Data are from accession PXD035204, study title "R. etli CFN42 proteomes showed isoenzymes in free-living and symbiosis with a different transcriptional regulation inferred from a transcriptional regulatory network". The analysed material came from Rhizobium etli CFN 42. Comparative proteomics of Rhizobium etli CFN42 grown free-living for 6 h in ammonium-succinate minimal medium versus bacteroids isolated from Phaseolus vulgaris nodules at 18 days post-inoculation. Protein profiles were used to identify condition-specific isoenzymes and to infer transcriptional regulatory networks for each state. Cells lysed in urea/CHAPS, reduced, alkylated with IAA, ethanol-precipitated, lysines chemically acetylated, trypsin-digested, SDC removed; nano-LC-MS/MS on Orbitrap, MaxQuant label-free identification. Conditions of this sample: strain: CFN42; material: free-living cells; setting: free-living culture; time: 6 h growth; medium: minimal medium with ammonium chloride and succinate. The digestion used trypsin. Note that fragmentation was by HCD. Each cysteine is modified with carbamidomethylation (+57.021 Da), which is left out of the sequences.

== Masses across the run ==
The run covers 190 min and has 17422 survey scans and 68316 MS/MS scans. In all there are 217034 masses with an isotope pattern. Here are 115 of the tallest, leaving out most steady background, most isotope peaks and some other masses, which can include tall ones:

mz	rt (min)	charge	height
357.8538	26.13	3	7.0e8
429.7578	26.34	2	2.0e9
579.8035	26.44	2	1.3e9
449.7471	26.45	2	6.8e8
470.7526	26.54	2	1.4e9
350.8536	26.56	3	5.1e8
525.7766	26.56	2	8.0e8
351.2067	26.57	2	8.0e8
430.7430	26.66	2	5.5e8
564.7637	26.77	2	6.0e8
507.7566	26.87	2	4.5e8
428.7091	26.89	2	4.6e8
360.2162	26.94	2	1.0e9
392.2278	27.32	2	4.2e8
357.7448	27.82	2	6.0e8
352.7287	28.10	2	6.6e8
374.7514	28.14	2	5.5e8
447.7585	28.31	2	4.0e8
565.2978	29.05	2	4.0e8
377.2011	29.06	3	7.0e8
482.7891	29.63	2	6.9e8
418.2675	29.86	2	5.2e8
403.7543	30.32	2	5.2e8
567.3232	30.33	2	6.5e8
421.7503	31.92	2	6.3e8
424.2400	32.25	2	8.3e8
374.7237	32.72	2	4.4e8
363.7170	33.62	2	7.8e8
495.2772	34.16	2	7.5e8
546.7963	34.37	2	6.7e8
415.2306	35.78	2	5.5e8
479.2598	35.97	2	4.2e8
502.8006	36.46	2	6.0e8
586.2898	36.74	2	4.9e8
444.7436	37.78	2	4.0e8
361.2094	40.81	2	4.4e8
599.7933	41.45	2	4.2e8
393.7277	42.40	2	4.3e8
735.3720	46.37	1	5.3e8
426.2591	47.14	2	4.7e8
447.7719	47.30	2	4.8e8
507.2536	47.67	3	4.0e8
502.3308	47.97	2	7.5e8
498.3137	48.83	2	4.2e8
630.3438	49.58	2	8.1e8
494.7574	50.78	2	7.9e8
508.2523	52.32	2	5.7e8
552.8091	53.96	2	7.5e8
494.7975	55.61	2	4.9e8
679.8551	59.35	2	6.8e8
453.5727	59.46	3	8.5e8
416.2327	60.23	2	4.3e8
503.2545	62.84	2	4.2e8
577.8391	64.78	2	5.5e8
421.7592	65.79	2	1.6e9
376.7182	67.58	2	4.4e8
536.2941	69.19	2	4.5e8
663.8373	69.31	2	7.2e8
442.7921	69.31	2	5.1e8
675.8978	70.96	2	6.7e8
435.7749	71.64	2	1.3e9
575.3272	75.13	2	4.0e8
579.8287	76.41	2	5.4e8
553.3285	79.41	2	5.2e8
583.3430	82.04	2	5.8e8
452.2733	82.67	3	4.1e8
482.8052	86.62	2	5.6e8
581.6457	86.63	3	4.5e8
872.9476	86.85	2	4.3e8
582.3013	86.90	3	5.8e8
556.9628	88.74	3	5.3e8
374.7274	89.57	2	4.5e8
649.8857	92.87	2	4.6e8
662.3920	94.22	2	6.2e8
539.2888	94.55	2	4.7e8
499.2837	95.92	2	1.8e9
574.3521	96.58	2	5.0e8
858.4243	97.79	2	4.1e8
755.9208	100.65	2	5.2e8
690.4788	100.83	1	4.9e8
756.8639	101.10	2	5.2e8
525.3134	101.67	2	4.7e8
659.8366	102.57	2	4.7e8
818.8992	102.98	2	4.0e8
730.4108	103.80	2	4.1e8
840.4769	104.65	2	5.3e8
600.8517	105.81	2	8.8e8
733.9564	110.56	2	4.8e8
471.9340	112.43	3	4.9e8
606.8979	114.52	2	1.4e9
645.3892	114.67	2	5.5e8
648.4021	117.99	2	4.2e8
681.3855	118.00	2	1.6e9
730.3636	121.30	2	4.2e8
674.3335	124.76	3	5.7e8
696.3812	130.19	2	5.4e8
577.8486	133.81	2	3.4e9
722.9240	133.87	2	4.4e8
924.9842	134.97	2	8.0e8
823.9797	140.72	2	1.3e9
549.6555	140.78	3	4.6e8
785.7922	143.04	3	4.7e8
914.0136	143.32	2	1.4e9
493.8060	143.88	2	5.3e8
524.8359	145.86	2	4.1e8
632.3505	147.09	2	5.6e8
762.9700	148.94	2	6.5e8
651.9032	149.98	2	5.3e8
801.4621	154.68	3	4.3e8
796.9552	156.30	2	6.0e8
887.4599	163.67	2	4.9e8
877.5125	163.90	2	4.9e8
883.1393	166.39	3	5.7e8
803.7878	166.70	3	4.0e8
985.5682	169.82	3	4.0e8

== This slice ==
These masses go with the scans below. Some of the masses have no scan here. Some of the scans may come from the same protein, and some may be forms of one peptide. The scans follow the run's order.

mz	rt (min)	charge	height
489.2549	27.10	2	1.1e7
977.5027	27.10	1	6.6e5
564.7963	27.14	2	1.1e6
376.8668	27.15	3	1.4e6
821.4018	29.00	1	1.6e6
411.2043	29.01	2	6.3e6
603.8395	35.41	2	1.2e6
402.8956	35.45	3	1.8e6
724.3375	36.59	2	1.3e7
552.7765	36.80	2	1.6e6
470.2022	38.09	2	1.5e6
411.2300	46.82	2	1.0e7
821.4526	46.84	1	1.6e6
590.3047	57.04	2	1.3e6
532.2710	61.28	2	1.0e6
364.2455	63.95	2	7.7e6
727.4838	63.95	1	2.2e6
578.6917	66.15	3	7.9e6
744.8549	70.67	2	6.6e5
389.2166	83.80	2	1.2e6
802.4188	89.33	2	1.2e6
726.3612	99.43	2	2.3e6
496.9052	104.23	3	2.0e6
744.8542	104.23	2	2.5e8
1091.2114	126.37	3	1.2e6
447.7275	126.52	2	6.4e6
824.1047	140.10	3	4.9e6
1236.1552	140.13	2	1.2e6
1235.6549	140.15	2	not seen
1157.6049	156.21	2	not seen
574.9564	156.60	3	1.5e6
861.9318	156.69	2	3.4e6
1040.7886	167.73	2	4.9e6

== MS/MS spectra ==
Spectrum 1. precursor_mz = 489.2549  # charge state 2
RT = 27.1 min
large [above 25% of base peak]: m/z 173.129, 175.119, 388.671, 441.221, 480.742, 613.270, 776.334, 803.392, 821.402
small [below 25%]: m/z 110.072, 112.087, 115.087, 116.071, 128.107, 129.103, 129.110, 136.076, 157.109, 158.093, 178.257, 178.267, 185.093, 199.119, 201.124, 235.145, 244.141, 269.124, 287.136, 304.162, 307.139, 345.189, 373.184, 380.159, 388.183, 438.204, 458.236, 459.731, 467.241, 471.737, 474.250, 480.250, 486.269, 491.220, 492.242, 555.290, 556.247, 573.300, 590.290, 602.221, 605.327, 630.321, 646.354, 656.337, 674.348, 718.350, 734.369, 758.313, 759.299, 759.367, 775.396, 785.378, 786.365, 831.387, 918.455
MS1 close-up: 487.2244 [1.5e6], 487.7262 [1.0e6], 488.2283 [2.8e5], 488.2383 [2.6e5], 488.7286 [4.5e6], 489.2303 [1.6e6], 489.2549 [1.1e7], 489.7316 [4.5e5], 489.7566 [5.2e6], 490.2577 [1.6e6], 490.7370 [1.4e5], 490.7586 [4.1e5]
Assigned peaks: 175.12 y(1); 304.16 y(2); 492.24 y(4); 605.33 y(5); 734.37 y(6); 821.40 y(7); 244.14 b(2); 373.18 b(3); 486.27 b(4); 573.30 b(5); 674.35 b(6); 803.39 b(7); 157.11 y(1)-H2O; 158.09 y(1)-NH3; 287.14 y(2)-NH3; 388.18 y(3)-NH3; 555.29 b(5)-H2O; 656.34 b(6)-H2O; 785.38 b(7)-H2O; 786.37 b(7)-NH3; 345.19 a(3); 646.35 a(6); 775.40 a(7); 480.25 p-H2O(2+); 480.74 p-NH3(2+); 112.09 R-NH3 immonium
Candidate peptides:
* RSELSTER (99%)
From: Hypothetical conserved protein (RHE_PC00107, Q2K1F2)
Likely also present: TVYGDHER/2 at m/z 488.73, with 201.12 b(2); 441.22 y(3); 556.25 y(4); 613.27 y(5); 776.33 y(6)

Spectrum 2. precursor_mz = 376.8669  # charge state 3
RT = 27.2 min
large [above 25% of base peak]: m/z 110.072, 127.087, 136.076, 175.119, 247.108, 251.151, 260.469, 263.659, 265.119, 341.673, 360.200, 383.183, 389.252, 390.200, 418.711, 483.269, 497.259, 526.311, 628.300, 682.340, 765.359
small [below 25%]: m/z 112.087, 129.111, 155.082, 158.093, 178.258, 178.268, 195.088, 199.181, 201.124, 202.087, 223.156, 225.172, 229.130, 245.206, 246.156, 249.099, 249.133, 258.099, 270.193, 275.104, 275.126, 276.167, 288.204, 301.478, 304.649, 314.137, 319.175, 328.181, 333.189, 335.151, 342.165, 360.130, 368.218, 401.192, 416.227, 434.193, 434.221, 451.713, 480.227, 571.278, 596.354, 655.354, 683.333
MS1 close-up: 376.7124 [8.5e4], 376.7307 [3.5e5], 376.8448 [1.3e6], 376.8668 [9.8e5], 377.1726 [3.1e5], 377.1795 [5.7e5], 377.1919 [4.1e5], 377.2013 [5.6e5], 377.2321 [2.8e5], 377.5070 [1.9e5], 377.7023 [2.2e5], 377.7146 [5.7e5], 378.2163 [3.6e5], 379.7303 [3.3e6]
Assigned peaks: 175.12 y(1); 335.15 y(2); 434.22 y(3); 571.28 y(4); 628.30 y(5); 765.36 y(6); 383.18 y(6)(2+); 451.71 y(7)(2+); 301.48 y(7)(3+); 251.15 b(4)(2+); 158.09 y(1)-NH3; 199.18 a(2); 110.07 H immonium; 112.09 R-NH3 immonium
Candidate peptides:
* LLHHGHVCR (99%)
From: Probable glycosyltransferase protein (RHE_CH03196, Q2K5C5)

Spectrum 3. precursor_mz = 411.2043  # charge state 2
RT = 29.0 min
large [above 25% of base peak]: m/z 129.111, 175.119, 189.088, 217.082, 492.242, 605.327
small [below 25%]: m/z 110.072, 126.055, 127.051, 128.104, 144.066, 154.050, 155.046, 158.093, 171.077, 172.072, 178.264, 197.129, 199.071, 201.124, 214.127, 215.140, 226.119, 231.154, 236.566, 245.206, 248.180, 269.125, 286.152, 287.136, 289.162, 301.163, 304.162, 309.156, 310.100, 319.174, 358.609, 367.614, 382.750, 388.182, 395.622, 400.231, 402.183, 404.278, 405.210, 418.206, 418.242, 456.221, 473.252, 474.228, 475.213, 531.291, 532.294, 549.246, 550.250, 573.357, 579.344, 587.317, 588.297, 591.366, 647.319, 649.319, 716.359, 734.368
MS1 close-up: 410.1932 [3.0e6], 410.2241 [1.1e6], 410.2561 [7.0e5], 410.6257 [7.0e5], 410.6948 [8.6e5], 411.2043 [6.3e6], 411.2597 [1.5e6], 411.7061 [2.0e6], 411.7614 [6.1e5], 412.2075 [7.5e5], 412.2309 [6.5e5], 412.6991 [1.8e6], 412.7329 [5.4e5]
Relative to scan 1, the neutral mass is about 156.10 Da lighter. Recurring here: that scan's y(1), y(2), y(4), y(5) and y(6). Shifted by that mass: that scan's b(3) to 217.08 (b(2) here).
Assigned peaks: 175.12 y(1); 304.16 y(2); 405.21 y(3); 492.24 y(4); 605.33 y(5); 734.37 y(6); 217.08 b(2); 158.09 y(1)-NH3; 286.15 y(2)-H2O; 287.14 y(2)-NH3; 388.18 y(3)-NH3; 474.23 y(4)-H2O; 475.21 y(4)-NH3; 587.32 y(5)-H2O; 588.30 y(5)-NH3; 716.36 y(6)-H2O; 199.07 b(2)-H2O; 189.09 a(2); 201.12 int. LS
Candidate peptides:
* SELSTER (99%)
From: Hypothetical conserved protein (RHE_PC00107, Q2K1F2)

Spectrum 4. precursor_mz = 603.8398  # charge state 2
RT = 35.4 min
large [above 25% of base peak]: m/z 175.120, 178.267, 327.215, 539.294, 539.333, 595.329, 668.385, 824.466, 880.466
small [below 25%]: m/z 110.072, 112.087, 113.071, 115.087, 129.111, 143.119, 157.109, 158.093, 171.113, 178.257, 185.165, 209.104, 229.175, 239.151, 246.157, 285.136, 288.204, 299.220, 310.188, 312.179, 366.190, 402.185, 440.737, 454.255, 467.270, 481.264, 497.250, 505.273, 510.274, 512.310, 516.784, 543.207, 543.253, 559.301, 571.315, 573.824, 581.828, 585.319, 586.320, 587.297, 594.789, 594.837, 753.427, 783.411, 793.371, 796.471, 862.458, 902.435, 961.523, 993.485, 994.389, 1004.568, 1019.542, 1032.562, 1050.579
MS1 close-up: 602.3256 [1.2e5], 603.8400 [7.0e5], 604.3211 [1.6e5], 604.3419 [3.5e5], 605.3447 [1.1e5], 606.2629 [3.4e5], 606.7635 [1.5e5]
Assigned peaks: 175.12 y(1); 246.16 y(2); 454.26 y(4); 668.39 y(6); 783.41 y(7); 880.47 y(8); 440.74 y(8)(2+); 171.11 b(2); 327.22 b(3); 539.29 b(5); 753.43 b(7); 824.47 b(8); 961.52 b(9); 481.26 b(9)(2+); 1032.56 b(10); 516.78 b(10)(2+); 157.11 y(1)-H2O; 158.09 y(1)-NH3; 366.19 y(3)-NH3; 862.46 y(8)-H2O; 1019.54 y(9)-NH3; 510.27 y(9)-NH3(2+); 310.19 b(3)-NH3; 143.12 a(2); 299.22 a(3); 796.47 a(8); 1004.57 a(10); 594.84 p-H2O(2+); 595.33 p-NH3(2+); 209.10 int. AH; 110.07 H immonium; 112.09 R-NH3 immonium
Candidate peptides:
* AVRPDTLAHAR (99%)
From: Probable glycosyltransferase protein (RHE_CH03196, Q2K5C5)

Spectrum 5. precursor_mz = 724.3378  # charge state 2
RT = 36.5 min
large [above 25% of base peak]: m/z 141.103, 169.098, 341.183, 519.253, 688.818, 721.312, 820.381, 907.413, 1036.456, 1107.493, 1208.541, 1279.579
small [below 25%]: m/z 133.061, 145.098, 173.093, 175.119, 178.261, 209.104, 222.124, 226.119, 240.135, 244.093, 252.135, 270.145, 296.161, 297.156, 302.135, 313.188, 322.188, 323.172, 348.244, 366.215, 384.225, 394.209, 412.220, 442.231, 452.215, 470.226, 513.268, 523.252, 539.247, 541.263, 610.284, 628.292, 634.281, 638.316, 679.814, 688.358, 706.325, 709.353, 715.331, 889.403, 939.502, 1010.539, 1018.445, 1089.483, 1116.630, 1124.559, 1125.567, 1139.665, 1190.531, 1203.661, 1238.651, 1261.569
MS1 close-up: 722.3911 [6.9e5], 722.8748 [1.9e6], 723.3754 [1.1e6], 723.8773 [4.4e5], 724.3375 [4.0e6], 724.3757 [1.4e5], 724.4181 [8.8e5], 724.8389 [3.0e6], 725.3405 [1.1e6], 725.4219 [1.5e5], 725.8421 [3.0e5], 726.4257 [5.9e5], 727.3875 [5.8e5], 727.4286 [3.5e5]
Assigned peaks: 175.12 y(1); 519.25 y(4); 634.28 y(5); 721.31 y(6); 820.38 y(7); 907.41 y(8); 1036.46 y(9); 1107.49 y(10); 1208.54 y(11); 1279.58 y(12); 688.82 y(13)(2+); 169.10 b(2); 240.14 b(3); 341.18 b(4); 412.22 b(5); 541.26 b(6); 628.29 b(7); 889.40 y(8)-H2O; 1018.45 y(9)-H2O; 1089.48 y(10)-H2O; 1190.53 y(11)-H2O; 1261.57 y(12)-H2O; 679.81 y(13)-H2O(2+); 222.12 b(3)-H2O; 323.17 b(4)-H2O; 394.21 b(5)-H2O; 523.25 b(6)-H2O; 610.28 b(7)-H2O; 709.35 b(8)-H2O; 141.10 a(2); 313.19 a(4); 384.23 a(5); 513.27 a(6); 715.33 p-H2O(2+); 145.10 int. AT-CO; 173.09 int. AT; 252.14 int. PAT-H2O; 270.15 int. PAT; 302.14 int. TAE; 470.23 int. PATAE
Candidate peptides:
* APATAESVSDSQER (99%)
From: Hypothetical conserved protein (RHE_CH01650, Q2K9N7)

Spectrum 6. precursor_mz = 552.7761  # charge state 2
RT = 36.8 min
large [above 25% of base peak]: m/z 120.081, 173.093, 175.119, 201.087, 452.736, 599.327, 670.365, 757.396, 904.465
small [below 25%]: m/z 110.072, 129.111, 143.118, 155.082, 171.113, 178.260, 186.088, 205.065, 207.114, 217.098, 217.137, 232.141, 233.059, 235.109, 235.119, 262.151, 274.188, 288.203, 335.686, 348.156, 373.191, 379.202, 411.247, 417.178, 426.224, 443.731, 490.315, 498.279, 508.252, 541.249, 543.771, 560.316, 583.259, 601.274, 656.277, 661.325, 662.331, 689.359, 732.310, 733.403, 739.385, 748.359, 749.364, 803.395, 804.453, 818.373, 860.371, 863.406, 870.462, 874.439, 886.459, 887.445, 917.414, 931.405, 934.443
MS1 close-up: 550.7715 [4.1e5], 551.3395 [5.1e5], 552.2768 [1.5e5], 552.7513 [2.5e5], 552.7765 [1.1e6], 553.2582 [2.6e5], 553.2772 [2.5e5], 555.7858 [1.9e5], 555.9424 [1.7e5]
Assigned peaks: 175.12 y(1); 274.19 y(2); 411.25 y(3); 498.28 y(4); 599.33 y(5); 670.37 y(6); 335.69 y(6)(2+); 757.40 y(7); 379.20 y(7)(2+); 904.47 y(8); 452.74 y(8)(2+); 201.09 b(2); 348.16 b(3); 739.39 y(7)-H2O; 886.46 y(8)-H2O; 887.45 y(8)-NH3; 443.73 y(8)-H2O(2+); 508.25 y(9)-H2O(2+); 417.18 b(4)-H2O; 173.09 a(2); 543.77 p-H2O(2+); 207.11 int. FS-CO; 217.10 int. FS-H2O; 235.11 int. FS; 110.07 H immonium; 120.08 F immonium
Candidate peptides:
* AEFSATSHVR (99%)
From: Peptidyl-prolyl cis-trans isomerase (ppiB, Q2K8D7)

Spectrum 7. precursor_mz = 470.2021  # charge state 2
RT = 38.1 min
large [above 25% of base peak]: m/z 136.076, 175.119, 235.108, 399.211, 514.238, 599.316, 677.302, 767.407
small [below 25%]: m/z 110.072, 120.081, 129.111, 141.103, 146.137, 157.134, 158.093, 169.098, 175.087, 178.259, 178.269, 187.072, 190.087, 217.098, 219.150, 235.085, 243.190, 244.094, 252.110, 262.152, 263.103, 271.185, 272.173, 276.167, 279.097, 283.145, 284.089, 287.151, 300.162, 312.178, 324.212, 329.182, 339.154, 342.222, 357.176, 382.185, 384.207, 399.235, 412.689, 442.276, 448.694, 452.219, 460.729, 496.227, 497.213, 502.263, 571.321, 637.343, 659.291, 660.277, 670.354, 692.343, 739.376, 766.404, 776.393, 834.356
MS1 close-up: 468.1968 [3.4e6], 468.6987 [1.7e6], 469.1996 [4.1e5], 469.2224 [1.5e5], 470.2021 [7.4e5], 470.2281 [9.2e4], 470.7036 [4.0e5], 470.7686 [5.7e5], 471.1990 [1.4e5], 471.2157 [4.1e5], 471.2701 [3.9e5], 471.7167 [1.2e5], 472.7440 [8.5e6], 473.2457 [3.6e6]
Assigned peaks: 175.12 y(1); 312.18 y(2); 399.21 y(3); 514.24 y(4); 677.30 y(5); 339.15 y(5)(2+); 412.69 y(6)(2+); 263.10 b(2); 158.09 y(1)-NH3; 382.19 y(3)-NH3; 496.23 y(4)-H2O; 497.21 y(4)-NH3; 659.29 y(5)-H2O; 660.28 y(5)-NH3; 235.11 a(2); 279.10 int. YD; 110.07 H immonium; 120.08 F immonium; 136.08 Y immonium
Candidate peptides:
* DFYDSHR (99%)
From: Probable glycosyltransferase protein (RHE_CH03196, Q2K5C5)

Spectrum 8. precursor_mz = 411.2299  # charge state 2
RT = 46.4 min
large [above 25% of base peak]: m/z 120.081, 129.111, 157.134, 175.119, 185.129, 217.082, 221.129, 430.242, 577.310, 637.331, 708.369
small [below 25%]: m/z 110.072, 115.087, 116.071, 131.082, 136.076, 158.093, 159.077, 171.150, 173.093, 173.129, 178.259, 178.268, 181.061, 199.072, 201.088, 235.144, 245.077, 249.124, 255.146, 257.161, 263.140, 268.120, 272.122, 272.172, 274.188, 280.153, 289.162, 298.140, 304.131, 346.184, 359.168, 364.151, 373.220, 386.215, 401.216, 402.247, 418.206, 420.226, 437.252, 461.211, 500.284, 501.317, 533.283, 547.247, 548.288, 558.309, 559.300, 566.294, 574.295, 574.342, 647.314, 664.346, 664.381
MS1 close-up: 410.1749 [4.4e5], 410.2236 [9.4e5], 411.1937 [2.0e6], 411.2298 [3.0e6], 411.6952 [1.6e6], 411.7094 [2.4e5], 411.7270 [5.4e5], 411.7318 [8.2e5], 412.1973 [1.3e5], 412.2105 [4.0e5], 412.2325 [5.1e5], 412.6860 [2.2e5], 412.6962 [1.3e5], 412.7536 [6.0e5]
Assigned peaks: 175.12 y(1); 274.19 y(2); 437.25 y(3); 566.29 y(4); 637.33 y(5); 708.37 y(6); 185.13 b(2); 158.09 y(1)-NH3; 257.16 y(2)-NH3; 420.23 y(3)-NH3; 548.29 y(4)-H2O; 157.13 a(2); 364.15 int. AEY; 136.08 Y immonium
Candidate peptides:
* IAAEYVR (99%)
From: Hypothetical conserved protein (RHE_PC00107, Q2K1F2)

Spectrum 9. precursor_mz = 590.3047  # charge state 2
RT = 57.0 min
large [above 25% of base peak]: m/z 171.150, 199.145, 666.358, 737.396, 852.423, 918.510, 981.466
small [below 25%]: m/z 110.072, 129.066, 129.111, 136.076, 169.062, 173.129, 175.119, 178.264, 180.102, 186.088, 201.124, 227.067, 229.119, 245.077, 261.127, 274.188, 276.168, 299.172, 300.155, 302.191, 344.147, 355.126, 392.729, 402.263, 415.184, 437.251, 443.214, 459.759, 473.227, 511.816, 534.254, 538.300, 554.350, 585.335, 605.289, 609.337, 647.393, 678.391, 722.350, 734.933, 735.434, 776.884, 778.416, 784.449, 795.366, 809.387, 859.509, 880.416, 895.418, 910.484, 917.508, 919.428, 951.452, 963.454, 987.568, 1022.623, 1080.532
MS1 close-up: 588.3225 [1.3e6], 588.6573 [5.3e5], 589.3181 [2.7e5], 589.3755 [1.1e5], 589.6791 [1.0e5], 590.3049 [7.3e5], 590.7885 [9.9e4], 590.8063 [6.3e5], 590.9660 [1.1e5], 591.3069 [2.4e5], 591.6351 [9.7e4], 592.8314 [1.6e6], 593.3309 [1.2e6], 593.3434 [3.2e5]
Assigned peaks: 175.12 y(1); 274.19 y(2); 437.25 y(3); 538.30 y(4); 609.34 y(5); 666.36 y(6); 737.40 y(7); 852.42 y(8); 981.47 y(9); 1080.53 y(10); 199.15 b(2); 443.21 b(4); 963.45 y(9)-H2O; 171.15 a(2); 129.07 int. AG; 201.12 int. VE-CO; 227.07 int. ED-H2O; 229.12 int. VE; 245.08 int. ED; 344.15 int. VED; 415.18 int. VEDA; 136.08 Y immonium
Candidate peptides:
* VVEDAGATYVR (99%)
From: Probable glycosyltransferase protein (RHE_CH03196, Q2K5C5)

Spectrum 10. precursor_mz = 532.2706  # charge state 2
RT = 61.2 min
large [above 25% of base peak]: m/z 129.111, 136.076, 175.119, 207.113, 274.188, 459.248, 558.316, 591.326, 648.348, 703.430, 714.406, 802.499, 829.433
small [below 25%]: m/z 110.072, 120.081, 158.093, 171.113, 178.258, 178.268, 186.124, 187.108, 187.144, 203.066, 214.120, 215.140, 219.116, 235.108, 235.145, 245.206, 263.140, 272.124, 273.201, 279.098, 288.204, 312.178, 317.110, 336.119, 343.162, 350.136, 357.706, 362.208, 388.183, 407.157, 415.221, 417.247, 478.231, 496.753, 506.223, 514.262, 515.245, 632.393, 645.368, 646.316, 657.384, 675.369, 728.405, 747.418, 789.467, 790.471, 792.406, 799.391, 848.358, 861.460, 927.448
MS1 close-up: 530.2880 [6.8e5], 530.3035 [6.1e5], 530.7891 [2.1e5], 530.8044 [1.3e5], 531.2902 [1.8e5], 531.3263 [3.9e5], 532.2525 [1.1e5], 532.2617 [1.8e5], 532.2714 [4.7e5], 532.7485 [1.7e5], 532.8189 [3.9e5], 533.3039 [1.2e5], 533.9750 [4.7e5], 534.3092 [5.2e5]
Assigned peaks: 175.12 y(1); 312.18 y(2); 459.25 y(3); 558.32 y(4); 657.38 y(5); 714.41 y(6); 357.71 y(6)(2+); 829.43 y(7); 415.22 y(7)(2+); 496.75 y(8)(2+); 235.11 b(2); 350.14 b(3); 407.16 b(4); 506.22 b(5); 158.09 y(1)-NH3; 207.11 a(2); 478.23 a(5); 272.12 int. DGV; 279.10 int. YD; 336.12 int. YDG; 110.07 H immonium; 120.08 F immonium; 136.08 Y immonium
Candidate peptides:
* AYDGVVFHR (99%)
From: Peptidyl-prolyl cis-trans isomerase (ppiB, Q2K8D7)
Likely also present: SDNVGPATFR/2 at m/z 532.26, with 203.07 b(2); 317.11 b(3); 591.33 y(5); 648.35 y(6); 747.42 y(7); 861.46 y(8)

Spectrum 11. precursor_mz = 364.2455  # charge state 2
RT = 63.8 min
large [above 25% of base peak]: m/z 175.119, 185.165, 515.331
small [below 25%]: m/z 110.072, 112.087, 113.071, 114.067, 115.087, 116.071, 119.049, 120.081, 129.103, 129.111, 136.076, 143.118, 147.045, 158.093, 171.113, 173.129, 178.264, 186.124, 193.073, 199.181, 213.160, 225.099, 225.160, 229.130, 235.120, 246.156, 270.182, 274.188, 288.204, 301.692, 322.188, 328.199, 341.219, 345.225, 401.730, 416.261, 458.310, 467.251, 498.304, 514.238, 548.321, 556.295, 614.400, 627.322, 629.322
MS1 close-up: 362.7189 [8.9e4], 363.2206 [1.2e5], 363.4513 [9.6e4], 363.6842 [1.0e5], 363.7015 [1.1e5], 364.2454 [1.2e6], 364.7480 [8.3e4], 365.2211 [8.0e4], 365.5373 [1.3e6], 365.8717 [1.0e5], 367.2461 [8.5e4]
Assigned peaks: 175.12 y(1); 246.16 y(2); 345.23 y(3); 458.31 y(4); 515.33 y(5); 614.40 y(6); 213.16 b(2); 270.18 b(3); 158.09 y(1)-NH3; 229.13 y(2)-NH3; 328.20 y(3)-NH3; 498.30 y(5)-NH3; 185.17 a(2); 143.12 int. GI-CO; 171.11 int. GI; 341.22 int. GIVA; 112.09 R-NH3 immonium
Candidate peptides:
* LVGIVAR (99%)
From: Hypothetical conserved protein (RHE_PC00107, Q2K1F2)

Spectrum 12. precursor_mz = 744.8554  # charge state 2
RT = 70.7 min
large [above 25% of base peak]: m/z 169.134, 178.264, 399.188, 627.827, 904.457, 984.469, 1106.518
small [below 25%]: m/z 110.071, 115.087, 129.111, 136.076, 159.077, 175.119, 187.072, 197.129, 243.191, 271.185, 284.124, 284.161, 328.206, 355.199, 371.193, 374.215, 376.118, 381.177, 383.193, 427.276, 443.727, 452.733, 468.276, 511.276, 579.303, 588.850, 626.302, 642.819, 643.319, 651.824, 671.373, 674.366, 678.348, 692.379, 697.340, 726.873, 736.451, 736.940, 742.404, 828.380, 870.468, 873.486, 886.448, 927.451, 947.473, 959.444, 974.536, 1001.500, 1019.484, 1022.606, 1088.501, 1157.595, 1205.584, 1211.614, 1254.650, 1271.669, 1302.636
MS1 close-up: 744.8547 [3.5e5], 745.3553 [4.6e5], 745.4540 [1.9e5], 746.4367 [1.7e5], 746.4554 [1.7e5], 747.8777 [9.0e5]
Assigned peaks: 175.12 y(1); 692.38 y(6); 904.46 y(8); 452.73 y(8)(2+); 1019.48 y(9); 1106.52 y(10); 1205.58 y(11); 1302.64 y(12); 651.82 y(12)(2+); 187.07 b(2); 284.12 b(3); 383.19 b(4); 674.37 y(6)-H2O; 886.45 y(8)-H2O; 443.73 y(8)-H2O(2+); 1088.50 y(10)-H2O; 642.82 y(12)-H2O(2+); 159.08 a(2); 355.20 a(4); 169.13 int. PV-CO; 197.13 int. PV; 284.16 int. PVS; 399.19 int. PVSD; 643.32 y(12)-H2O(2+)+i
Candidate peptides:
* GEPVSDPDSIVSMR (99%)
From: Peptidyl-prolyl cis-trans isomerase (ppiB, Q2K8D7)

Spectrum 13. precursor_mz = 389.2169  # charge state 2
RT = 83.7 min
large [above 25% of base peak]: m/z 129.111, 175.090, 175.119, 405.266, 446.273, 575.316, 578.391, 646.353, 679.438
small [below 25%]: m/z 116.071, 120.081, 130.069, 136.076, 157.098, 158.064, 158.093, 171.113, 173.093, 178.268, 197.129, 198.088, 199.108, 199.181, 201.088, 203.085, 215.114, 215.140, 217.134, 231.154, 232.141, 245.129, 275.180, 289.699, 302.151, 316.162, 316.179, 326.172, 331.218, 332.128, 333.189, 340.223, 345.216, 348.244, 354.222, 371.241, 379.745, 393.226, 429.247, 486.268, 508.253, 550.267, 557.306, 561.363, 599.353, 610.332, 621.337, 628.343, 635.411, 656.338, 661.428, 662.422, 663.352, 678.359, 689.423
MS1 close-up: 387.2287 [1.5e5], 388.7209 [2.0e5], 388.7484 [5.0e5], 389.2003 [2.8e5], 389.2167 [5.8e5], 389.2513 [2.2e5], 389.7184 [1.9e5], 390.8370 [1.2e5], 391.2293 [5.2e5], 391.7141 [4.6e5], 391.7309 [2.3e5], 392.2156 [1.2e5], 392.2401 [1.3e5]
Assigned peaks: 175.12 y(1); 393.23 y(3); 508.25 y(4); 621.34 y(5); 678.36 y(6); 157.10 b(2); 158.09 y(1)-NH3; 120.08 F immonium
Candidate peptides:
* VGLDFAR (90%)
From: Probable glycosyltransferase protein (RHE_CH03196, Q2K5C5)

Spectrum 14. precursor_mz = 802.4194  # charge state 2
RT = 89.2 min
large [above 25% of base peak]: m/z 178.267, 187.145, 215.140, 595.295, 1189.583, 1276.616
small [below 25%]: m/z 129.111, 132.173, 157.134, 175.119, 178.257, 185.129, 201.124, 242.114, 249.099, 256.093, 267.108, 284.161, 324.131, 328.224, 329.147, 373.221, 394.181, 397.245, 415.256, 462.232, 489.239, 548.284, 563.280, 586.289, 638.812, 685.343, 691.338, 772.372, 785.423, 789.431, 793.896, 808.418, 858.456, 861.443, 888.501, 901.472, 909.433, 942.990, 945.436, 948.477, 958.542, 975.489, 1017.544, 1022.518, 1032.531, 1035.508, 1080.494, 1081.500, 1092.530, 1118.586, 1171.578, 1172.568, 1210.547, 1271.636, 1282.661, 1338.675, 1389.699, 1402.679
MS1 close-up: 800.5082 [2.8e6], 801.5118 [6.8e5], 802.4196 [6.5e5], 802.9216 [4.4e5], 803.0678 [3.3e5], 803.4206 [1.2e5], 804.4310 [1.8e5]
Assigned peaks: 175.12 y(1); 462.23 y(4); 563.28 y(5); 691.34 y(6); 861.44 y(8); 948.48 y(9); 1035.51 y(10); 1092.53 y(11); 1189.58 y(12); 595.30 y(12)(2+); 1276.62 y(13); 638.81 y(13)(2+); 1389.70 y(14); 215.14 b(2); 328.22 b(3); 415.26 b(4); 1171.58 y(12)-H2O; 586.29 y(12)-H2O(2+); 397.25 b(4)-H2O; 1282.66 b(14)-H2O; 187.15 a(2); 201.12 int. LS; 242.11 int. SPG; 329.15 int. SPGS
Candidate peptides:
* TLLSPGSSGLQTGTER (99%)
From: Hypothetical conserved protein (RHE_PA00006, Q2K296)

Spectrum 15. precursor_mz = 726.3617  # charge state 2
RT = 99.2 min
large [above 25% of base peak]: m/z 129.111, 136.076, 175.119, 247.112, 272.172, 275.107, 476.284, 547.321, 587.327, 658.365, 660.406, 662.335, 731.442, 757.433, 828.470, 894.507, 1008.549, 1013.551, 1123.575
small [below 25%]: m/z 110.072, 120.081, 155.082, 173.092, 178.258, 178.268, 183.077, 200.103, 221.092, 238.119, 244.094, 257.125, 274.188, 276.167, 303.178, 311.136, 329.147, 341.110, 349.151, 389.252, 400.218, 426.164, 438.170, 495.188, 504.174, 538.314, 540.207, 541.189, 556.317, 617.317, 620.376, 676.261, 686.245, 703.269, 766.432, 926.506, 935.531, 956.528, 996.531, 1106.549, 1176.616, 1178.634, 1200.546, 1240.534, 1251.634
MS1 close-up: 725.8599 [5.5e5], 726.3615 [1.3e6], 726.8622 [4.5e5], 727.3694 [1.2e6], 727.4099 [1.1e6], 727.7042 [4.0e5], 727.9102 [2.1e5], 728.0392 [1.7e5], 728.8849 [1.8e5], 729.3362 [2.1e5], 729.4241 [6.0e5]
Assigned peaks: 175.12 y(1); 276.17 y(2); 389.25 y(3); 476.28 y(4); 547.32 y(5); 660.41 y(6); 731.44 y(7); 894.51 y(8); 1008.55 y(9); 1123.58 y(10); 1251.63 y(11); 329.15 b(3); 1106.55 y(10)-NH3; 617.32 y(11)-H2O(2+); 183.08 b(2)-H2O; 311.14 b(3)-H2O; 426.16 b(4)-H2O; 540.21 b(5)-H2O; 541.19 b(5)-NH3; 703.27 b(6)-H2O; 173.09 a(2); 200.10 int. AQ; 244.09 int. QD; 349.15 int. NYA; 136.08 Y immonium
Candidate peptides:
* EAQDNYAIASLTR (99%)
From: Beta-ketothiolase (RHE_PC00068, Q2K1B7)

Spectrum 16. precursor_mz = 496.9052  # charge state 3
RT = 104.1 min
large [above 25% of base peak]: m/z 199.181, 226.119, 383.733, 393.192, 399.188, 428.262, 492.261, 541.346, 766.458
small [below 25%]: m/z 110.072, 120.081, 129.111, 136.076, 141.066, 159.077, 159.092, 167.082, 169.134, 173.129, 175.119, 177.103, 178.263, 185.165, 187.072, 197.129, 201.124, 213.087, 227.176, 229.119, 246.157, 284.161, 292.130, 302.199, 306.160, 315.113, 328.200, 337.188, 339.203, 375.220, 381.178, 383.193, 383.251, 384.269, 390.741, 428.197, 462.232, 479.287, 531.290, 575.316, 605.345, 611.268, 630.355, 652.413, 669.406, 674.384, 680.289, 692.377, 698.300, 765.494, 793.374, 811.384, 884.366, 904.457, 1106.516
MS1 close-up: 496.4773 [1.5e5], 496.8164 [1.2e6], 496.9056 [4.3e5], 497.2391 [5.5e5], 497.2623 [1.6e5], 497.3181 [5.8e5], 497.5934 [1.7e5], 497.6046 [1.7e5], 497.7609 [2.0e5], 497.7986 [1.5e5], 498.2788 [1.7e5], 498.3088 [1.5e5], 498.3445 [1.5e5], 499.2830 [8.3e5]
Same neutral mass as scan 12, at another charge, but 33 min later. The peaks in common include scan 12's b(2), b(4), y(1), y(6), y(8) and y(10).
Assigned peaks: 175.12 y(1); 306.16 y(2); 393.19 y(3); 492.26 y(4); 605.35 y(5); 692.38 y(6); 904.46 y(8); 1106.52 y(10); 187.07 b(2); 383.19 b(4); 884.37 b(9); 159.08 a(2); 284.16 int. PVS; 399.19 int. PVSD; 611.27 int. PVSDPD
Candidate peptides:
* GEPVSDPDSIVSMR (99%)
From: Peptidyl-prolyl cis-trans isomerase (ppiB, Q2K8D7)

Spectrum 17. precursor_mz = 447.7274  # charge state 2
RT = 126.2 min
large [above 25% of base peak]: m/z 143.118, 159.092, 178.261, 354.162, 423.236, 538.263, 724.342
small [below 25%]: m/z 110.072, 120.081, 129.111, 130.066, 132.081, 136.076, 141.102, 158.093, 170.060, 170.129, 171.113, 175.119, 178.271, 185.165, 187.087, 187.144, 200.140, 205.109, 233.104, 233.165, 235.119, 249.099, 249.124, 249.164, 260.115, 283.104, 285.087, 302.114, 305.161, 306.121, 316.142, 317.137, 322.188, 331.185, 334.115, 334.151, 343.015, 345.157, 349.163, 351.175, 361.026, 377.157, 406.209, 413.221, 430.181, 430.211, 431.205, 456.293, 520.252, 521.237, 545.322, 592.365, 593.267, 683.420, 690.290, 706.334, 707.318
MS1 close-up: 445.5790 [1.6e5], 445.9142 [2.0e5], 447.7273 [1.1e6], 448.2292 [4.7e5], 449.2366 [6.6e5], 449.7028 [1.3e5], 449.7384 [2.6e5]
Assigned peaks: -
Candidate peptides: no confident match

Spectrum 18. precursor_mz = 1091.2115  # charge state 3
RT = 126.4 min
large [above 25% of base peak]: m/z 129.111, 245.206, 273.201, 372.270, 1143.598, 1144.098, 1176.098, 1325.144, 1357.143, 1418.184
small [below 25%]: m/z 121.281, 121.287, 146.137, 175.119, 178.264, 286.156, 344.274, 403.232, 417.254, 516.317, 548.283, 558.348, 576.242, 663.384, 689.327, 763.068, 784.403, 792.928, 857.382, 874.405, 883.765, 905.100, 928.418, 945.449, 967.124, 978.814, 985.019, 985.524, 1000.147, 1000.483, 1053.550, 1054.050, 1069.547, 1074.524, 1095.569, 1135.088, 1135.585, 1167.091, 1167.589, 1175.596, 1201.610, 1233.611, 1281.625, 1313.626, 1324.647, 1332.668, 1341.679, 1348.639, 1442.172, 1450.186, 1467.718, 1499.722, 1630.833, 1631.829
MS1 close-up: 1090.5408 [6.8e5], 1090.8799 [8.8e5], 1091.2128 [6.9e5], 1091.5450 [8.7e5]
Assigned peaks: -
Candidate peptides: not identified

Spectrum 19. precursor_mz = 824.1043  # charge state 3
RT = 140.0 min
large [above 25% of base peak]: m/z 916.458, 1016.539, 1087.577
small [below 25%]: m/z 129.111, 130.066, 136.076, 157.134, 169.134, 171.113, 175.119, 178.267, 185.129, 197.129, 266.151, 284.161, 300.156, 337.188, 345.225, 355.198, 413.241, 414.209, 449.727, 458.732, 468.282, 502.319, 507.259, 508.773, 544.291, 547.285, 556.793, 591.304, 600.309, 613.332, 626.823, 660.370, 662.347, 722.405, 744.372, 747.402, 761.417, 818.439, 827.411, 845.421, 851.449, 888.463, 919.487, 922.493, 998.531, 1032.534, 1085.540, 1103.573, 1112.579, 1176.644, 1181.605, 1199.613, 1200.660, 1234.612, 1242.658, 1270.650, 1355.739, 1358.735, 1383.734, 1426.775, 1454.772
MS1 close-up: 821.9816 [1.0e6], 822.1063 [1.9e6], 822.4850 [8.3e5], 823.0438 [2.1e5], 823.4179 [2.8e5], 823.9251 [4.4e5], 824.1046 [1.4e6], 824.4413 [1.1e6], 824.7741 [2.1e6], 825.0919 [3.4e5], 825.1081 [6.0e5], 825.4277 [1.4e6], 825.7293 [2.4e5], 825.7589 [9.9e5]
Assigned peaks: 175.12 y(1); 345.23 y(3); 547.29 y(5); 660.37 y(6); 747.40 y(7); 818.44 y(8); 919.49 y(9); 1016.54 y(10); 508.77 y(10)(2+); 1087.58 y(11); 544.29 y(11)(2+); 1200.66 y(12); 1358.74 y(14); 613.33 b(5); 744.37 b(6); 845.42 b(7); 916.46 b(8); 458.73 b(8)(2+); 507.26 b(9)(2+); 1112.58 b(10); 556.79 b(10)(2+); 1199.61 b(11); 600.31 b(11)(2+); 1270.65 b(12); 1383.73 b(13); 1454.77 b(14); 998.53 y(10)-H2O; 827.41 b(7)-H2O; 414.21 b(7)-H2O(2+); 449.73 b(8)-H2O(2+); 1181.61 b(11)-H2O; 591.30 b(11)-H2O(2+); 626.82 b(12)-H2O(2+); 888.46 a(8); 1242.66 a(12); 1355.74 a(13); 1426.78 a(14); 157.13 int. AI-CO; 169.13 int. PV-CO; 171.11 int. AV; 185.13 int. AI; 197.13 int. PV; 266.15 int. PVS-H2O; 284.16 int. PVS; 355.20 int. APVS; 468.28 int. PVSAI
Candidate peptides:
* RVEEVMTAPVSAIAPTASLSDAVR (99%)
From: Hypothetical conserved protein (RHE_PC00107, Q2K1F2)

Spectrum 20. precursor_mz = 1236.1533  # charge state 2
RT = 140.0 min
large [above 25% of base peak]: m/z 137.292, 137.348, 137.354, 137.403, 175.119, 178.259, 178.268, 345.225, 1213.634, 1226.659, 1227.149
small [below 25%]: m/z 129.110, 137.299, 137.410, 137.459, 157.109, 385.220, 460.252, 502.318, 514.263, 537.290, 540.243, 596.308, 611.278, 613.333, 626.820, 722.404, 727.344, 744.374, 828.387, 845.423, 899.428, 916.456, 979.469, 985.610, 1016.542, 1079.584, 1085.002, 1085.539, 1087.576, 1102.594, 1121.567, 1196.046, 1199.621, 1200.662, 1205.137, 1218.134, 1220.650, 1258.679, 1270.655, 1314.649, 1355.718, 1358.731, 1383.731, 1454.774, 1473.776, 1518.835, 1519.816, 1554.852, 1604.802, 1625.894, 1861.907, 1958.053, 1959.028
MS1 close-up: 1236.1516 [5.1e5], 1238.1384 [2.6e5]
Assigned peaks: 175.12 y(1); 345.23 y(3); 460.25 y(4); 1016.54 y(10); 1087.58 y(11); 1200.66 y(12); 1358.73 y(14); 1554.85 y(16); 1625.89 y(17); 385.22 b(3); 514.26 b(4); 613.33 b(5); 744.37 b(6); 845.42 b(7); 916.46 b(8); 1199.62 b(11); 1270.66 b(12); 1383.73 b(13); 1454.77 b(14); 157.11 y(1)-H2O; 596.31 b(5)-NH3; 727.34 b(6)-NH3; 828.39 b(7)-NH3; 899.43 b(8)-NH3; 626.82 b(12)-H2O(2+); 1226.66 p-H2O(2+); 1227.15 p-NH3(2+)
Candidate peptides:
* RVEEVMTAPVSAIAPTASLSDAVR isolated at M+1 (99%)
From: Hypothetical conserved protein (RHE_PC00107, Q2K1F2)

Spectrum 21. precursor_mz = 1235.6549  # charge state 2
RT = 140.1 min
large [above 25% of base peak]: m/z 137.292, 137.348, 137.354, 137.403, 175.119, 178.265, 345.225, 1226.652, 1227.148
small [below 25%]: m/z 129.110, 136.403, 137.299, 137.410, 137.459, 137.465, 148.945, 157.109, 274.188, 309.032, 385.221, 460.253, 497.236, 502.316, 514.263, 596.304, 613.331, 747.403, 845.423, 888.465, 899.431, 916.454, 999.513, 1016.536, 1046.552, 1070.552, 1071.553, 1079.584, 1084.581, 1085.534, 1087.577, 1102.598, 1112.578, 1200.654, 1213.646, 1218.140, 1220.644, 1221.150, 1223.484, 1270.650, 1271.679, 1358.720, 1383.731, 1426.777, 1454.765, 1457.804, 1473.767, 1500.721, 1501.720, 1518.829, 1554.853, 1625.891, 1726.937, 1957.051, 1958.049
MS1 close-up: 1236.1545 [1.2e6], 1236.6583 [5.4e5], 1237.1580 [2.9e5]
Same neutral mass as scan 19, in a different charge state and at about the same time. Shared peaks include scan 19's b(14), y(1), y(3), y(7), y(10), y(11), y(12) and y(14).
Assigned peaks: 175.12 y(1); 274.19 y(2); 345.23 y(3); 460.25 y(4); 747.40 y(7); 1016.54 y(10); 1087.58 y(11); 1200.65 y(12); 1358.72 y(14); 1457.80 y(15); 1554.85 y(16); 1625.89 y(17); 1726.94 y(18); 1957.05 y(20); 385.22 b(3); 514.26 b(4); 613.33 b(5); 845.42 b(7); 916.45 b(8); 1112.58 b(10); 1270.65 b(12); 1383.73 b(13); 1454.77 b(14); 157.11 y(1)-H2O; 999.51 y(10)-NH3; 1070.55 y(11)-NH3; 497.24 b(4)-NH3; 596.30 b(5)-NH3; 899.43 b(8)-NH3; 888.47 a(8); 1084.58 a(10); 1426.78 a(14); 1226.65 p-H2O(2+); 1227.15 p-NH3(2+); 1071.55 y(11)-NH3+i
Candidate peptides:
* RVEEVMTAPVSAIAPTASLSDAVR (99%)
From: Hypothetical conserved protein (RHE_PC00107, Q2K1F2)

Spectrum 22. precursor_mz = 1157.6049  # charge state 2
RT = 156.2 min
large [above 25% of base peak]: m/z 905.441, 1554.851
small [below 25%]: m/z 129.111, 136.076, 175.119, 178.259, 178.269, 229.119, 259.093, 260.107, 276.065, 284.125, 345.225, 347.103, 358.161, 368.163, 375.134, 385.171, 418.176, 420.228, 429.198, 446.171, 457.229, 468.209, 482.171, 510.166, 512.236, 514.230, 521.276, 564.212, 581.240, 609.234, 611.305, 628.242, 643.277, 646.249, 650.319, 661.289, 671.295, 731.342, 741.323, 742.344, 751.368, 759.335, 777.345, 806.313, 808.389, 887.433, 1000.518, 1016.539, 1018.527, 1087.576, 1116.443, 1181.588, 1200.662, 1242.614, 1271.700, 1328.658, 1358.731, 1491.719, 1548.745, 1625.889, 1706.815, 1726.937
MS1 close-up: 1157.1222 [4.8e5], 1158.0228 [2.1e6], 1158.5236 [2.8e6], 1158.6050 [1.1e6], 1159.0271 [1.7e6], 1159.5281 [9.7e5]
Relative to scan 19, this peptide measures about 156.10 Da lighter. The peaks in common include that scan's y(1), y(3), y(10), y(11), y(12) and y(14). Shifted by that mass: scan 19's b(5) to 457.23 (b(4) here).
Assigned peaks: 175.12 y(1); 345.23 y(3); 1016.54 y(10); 1087.58 y(11); 1200.66 y(12); 1271.70 y(13); 1358.73 y(14); 1554.85 y(16); 1625.89 y(17); 1726.94 y(18); 229.12 b(2); 358.16 b(3); 457.23 b(4); 742.34 b(7)-H2O
Candidate peptides:
* VEEVMTAPVSAIAPTASLSDAVR (99%)
From: Hypothetical conserved protein (RHE_PC00107, Q2K1F2)
Likely also present: VCDAYGTGYFYIPGTETCLK/2 at m/z 1158.02, with 260.11 b(2); 375.13 b(3); 420.23 y(3); 446.17 b(4); 521.28 y(4); 609.23 b(5); 650.32 y(5); 751.37 y(6); 808.39 y(7); 905.44 y(8); 1018.53 y(9); 1181.59 y(10); 1328.66 y(11); 1491.72 y(12); 1548.75 y(13); 1706.82 y(15)

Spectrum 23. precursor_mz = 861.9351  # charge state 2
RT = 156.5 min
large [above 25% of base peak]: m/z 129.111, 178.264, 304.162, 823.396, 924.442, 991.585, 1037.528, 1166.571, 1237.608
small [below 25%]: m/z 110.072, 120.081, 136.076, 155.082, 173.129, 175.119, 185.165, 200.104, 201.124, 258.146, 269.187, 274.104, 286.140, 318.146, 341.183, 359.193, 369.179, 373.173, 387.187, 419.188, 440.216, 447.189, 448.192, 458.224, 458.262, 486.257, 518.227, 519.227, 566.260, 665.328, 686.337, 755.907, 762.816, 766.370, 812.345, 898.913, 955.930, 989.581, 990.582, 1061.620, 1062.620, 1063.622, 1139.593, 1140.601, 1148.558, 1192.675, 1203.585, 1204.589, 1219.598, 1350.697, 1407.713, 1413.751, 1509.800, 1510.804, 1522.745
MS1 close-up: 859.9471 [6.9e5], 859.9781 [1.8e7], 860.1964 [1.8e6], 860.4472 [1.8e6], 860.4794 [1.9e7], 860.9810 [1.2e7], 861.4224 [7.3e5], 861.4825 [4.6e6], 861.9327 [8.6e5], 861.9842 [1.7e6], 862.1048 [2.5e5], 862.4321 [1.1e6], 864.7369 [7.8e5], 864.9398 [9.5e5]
Assigned peaks: 175.12 y(1); 304.16 y(2); 419.19 y(3); 566.26 y(4); 665.33 y(5); 766.37 y(6); 823.40 y(7); 924.44 y(8); 1037.53 y(9); 1166.57 y(10); 1237.61 y(11); 1350.70 y(12); 1407.71 y(13); 1522.75 y(14); 201.12 b(2); 373.17 b(4); 486.26 b(5); 686.34 b(7); 1148.56 y(10)-H2O; 1219.60 y(11)-H2O; 1139.59 b(12)-H2O; 173.13 a(2); 458.26 a(5); 258.15 int. GTV; 274.10 int. TDG; 286.14 int. DGI; 359.19 int. TGTV; 387.19 int. TDGI; 120.08 F immonium; 1140.60 b(12)-H2O+i
Candidate peptides:
* VTDGIAELTGTVFDER (99%)
From: Hypothetical conserved protein (RHE_PC00107, Q2K1F2)

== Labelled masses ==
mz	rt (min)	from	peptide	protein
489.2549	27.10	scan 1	RSELSTER	Hypothetical conserved protein (Q2K1F2)
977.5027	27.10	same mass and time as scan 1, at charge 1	RSELSTER	Hypothetical conserved protein (Q2K1F2)
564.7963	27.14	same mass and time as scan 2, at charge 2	LLHHGHVCR	Probable glycosyltransferase protein (Q2K5C5)
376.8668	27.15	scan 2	LLHHGHVCR	Probable glycosyltransferase protein (Q2K5C5)
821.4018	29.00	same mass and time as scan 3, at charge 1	SELSTER	Hypothetical conserved protein (Q2K1F2)
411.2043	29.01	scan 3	SELSTER	Hypothetical conserved protein (Q2K1F2)
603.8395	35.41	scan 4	AVRPDTLAHAR	Probable glycosyltransferase protein (Q2K5C5)
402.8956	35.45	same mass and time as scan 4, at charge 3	AVRPDTLAHAR	Probable glycosyltransferase protein (Q2K5C5)
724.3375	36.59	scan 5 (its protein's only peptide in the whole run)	APATAESVSDSQER	Hypothetical conserved protein (Q2K9N7) (rests on one peptide)
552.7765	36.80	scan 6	AEFSATSHVR	ppiB
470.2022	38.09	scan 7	DFYDSHR	Probable glycosyltransferase protein (Q2K5C5)
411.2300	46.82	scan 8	IAAEYVR	Hypothetical conserved protein (Q2K1F2)
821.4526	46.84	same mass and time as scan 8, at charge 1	IAAEYVR	Hypothetical conserved protein (Q2K1F2)
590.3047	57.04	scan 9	VVEDAGATYVR	Probable glycosyltransferase protein (Q2K5C5)
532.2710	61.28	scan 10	AYDGVVFHR	ppiB
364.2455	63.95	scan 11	LVGIVAR	Hypothetical conserved protein (Q2K1F2)
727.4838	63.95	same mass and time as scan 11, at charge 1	LVGIVAR	Hypothetical conserved protein (Q2K1F2)
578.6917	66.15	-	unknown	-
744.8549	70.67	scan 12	GEPVSDPDSIVSMR	ppiB
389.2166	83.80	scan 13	VGLDFAR	Probable glycosyltransferase protein (Q2K5C5)
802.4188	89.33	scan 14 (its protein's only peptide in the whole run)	TLLSPGSSGLQTGTER	Hypothetical conserved protein (Q2K296) (rests on one peptide)
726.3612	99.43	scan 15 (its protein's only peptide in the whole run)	EAQDNYAIASLTR	Beta-ketothiolase (Q2K1B7) (rests on one peptide)
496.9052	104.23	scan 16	GEPVSDPDSIVSMR	ppiB
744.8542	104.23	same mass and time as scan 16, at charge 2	GEPVSDPDSIVSMR	ppiB
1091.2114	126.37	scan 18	unknown	-
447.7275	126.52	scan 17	unknown	-
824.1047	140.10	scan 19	RVEEVMTAPVSAIAPTASLSDAVR	Hypothetical conserved protein (Q2K1F2)
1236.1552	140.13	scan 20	RVEEVMTAPVSAIAPTASLSDAVR isolated at M+1	Hypothetical conserved protein (Q2K1F2)
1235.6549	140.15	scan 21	RVEEVMTAPVSAIAPTASLSDAVR	Hypothetical conserved protein (Q2K1F2)
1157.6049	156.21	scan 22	VEEVMTAPVSAIAPTASLSDAVR	Hypothetical conserved protein (Q2K1F2)
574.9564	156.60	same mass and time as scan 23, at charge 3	VTDGIAELTGTVFDER	Hypothetical conserved protein (Q2K1F2)
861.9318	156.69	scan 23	VTDGIAELTGTVFDER	Hypothetical conserved protein (Q2K1F2)
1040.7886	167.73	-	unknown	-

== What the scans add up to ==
- Scans 1, 3, 8, 11, 19, 20, 21, 22 and 23: 7 peptides of Hypothetical conserved protein (RHE_PC00107, Q2K1F2). These scans cover residues 56-63, 78-84, 89-112, 130-136 and 182-197 of its 240 residues.
- Scans 2, 4, 7, 9 and 13: 5 peptides of Probable glycosyltransferase protein (RHE_CH03196, Q2K5C5). These scans cover residues 67-77, 134-144, 148-154, 230-236 and 285-293 of its 392 residues.
- Scans 6, 10, 12 and 16: 3 peptides of Peptidyl-prolyl cis-trans isomerase (ppiB, Q2K8D7). These scans cover residues 44-52, 91-100 and 151-164 of its 169 residues.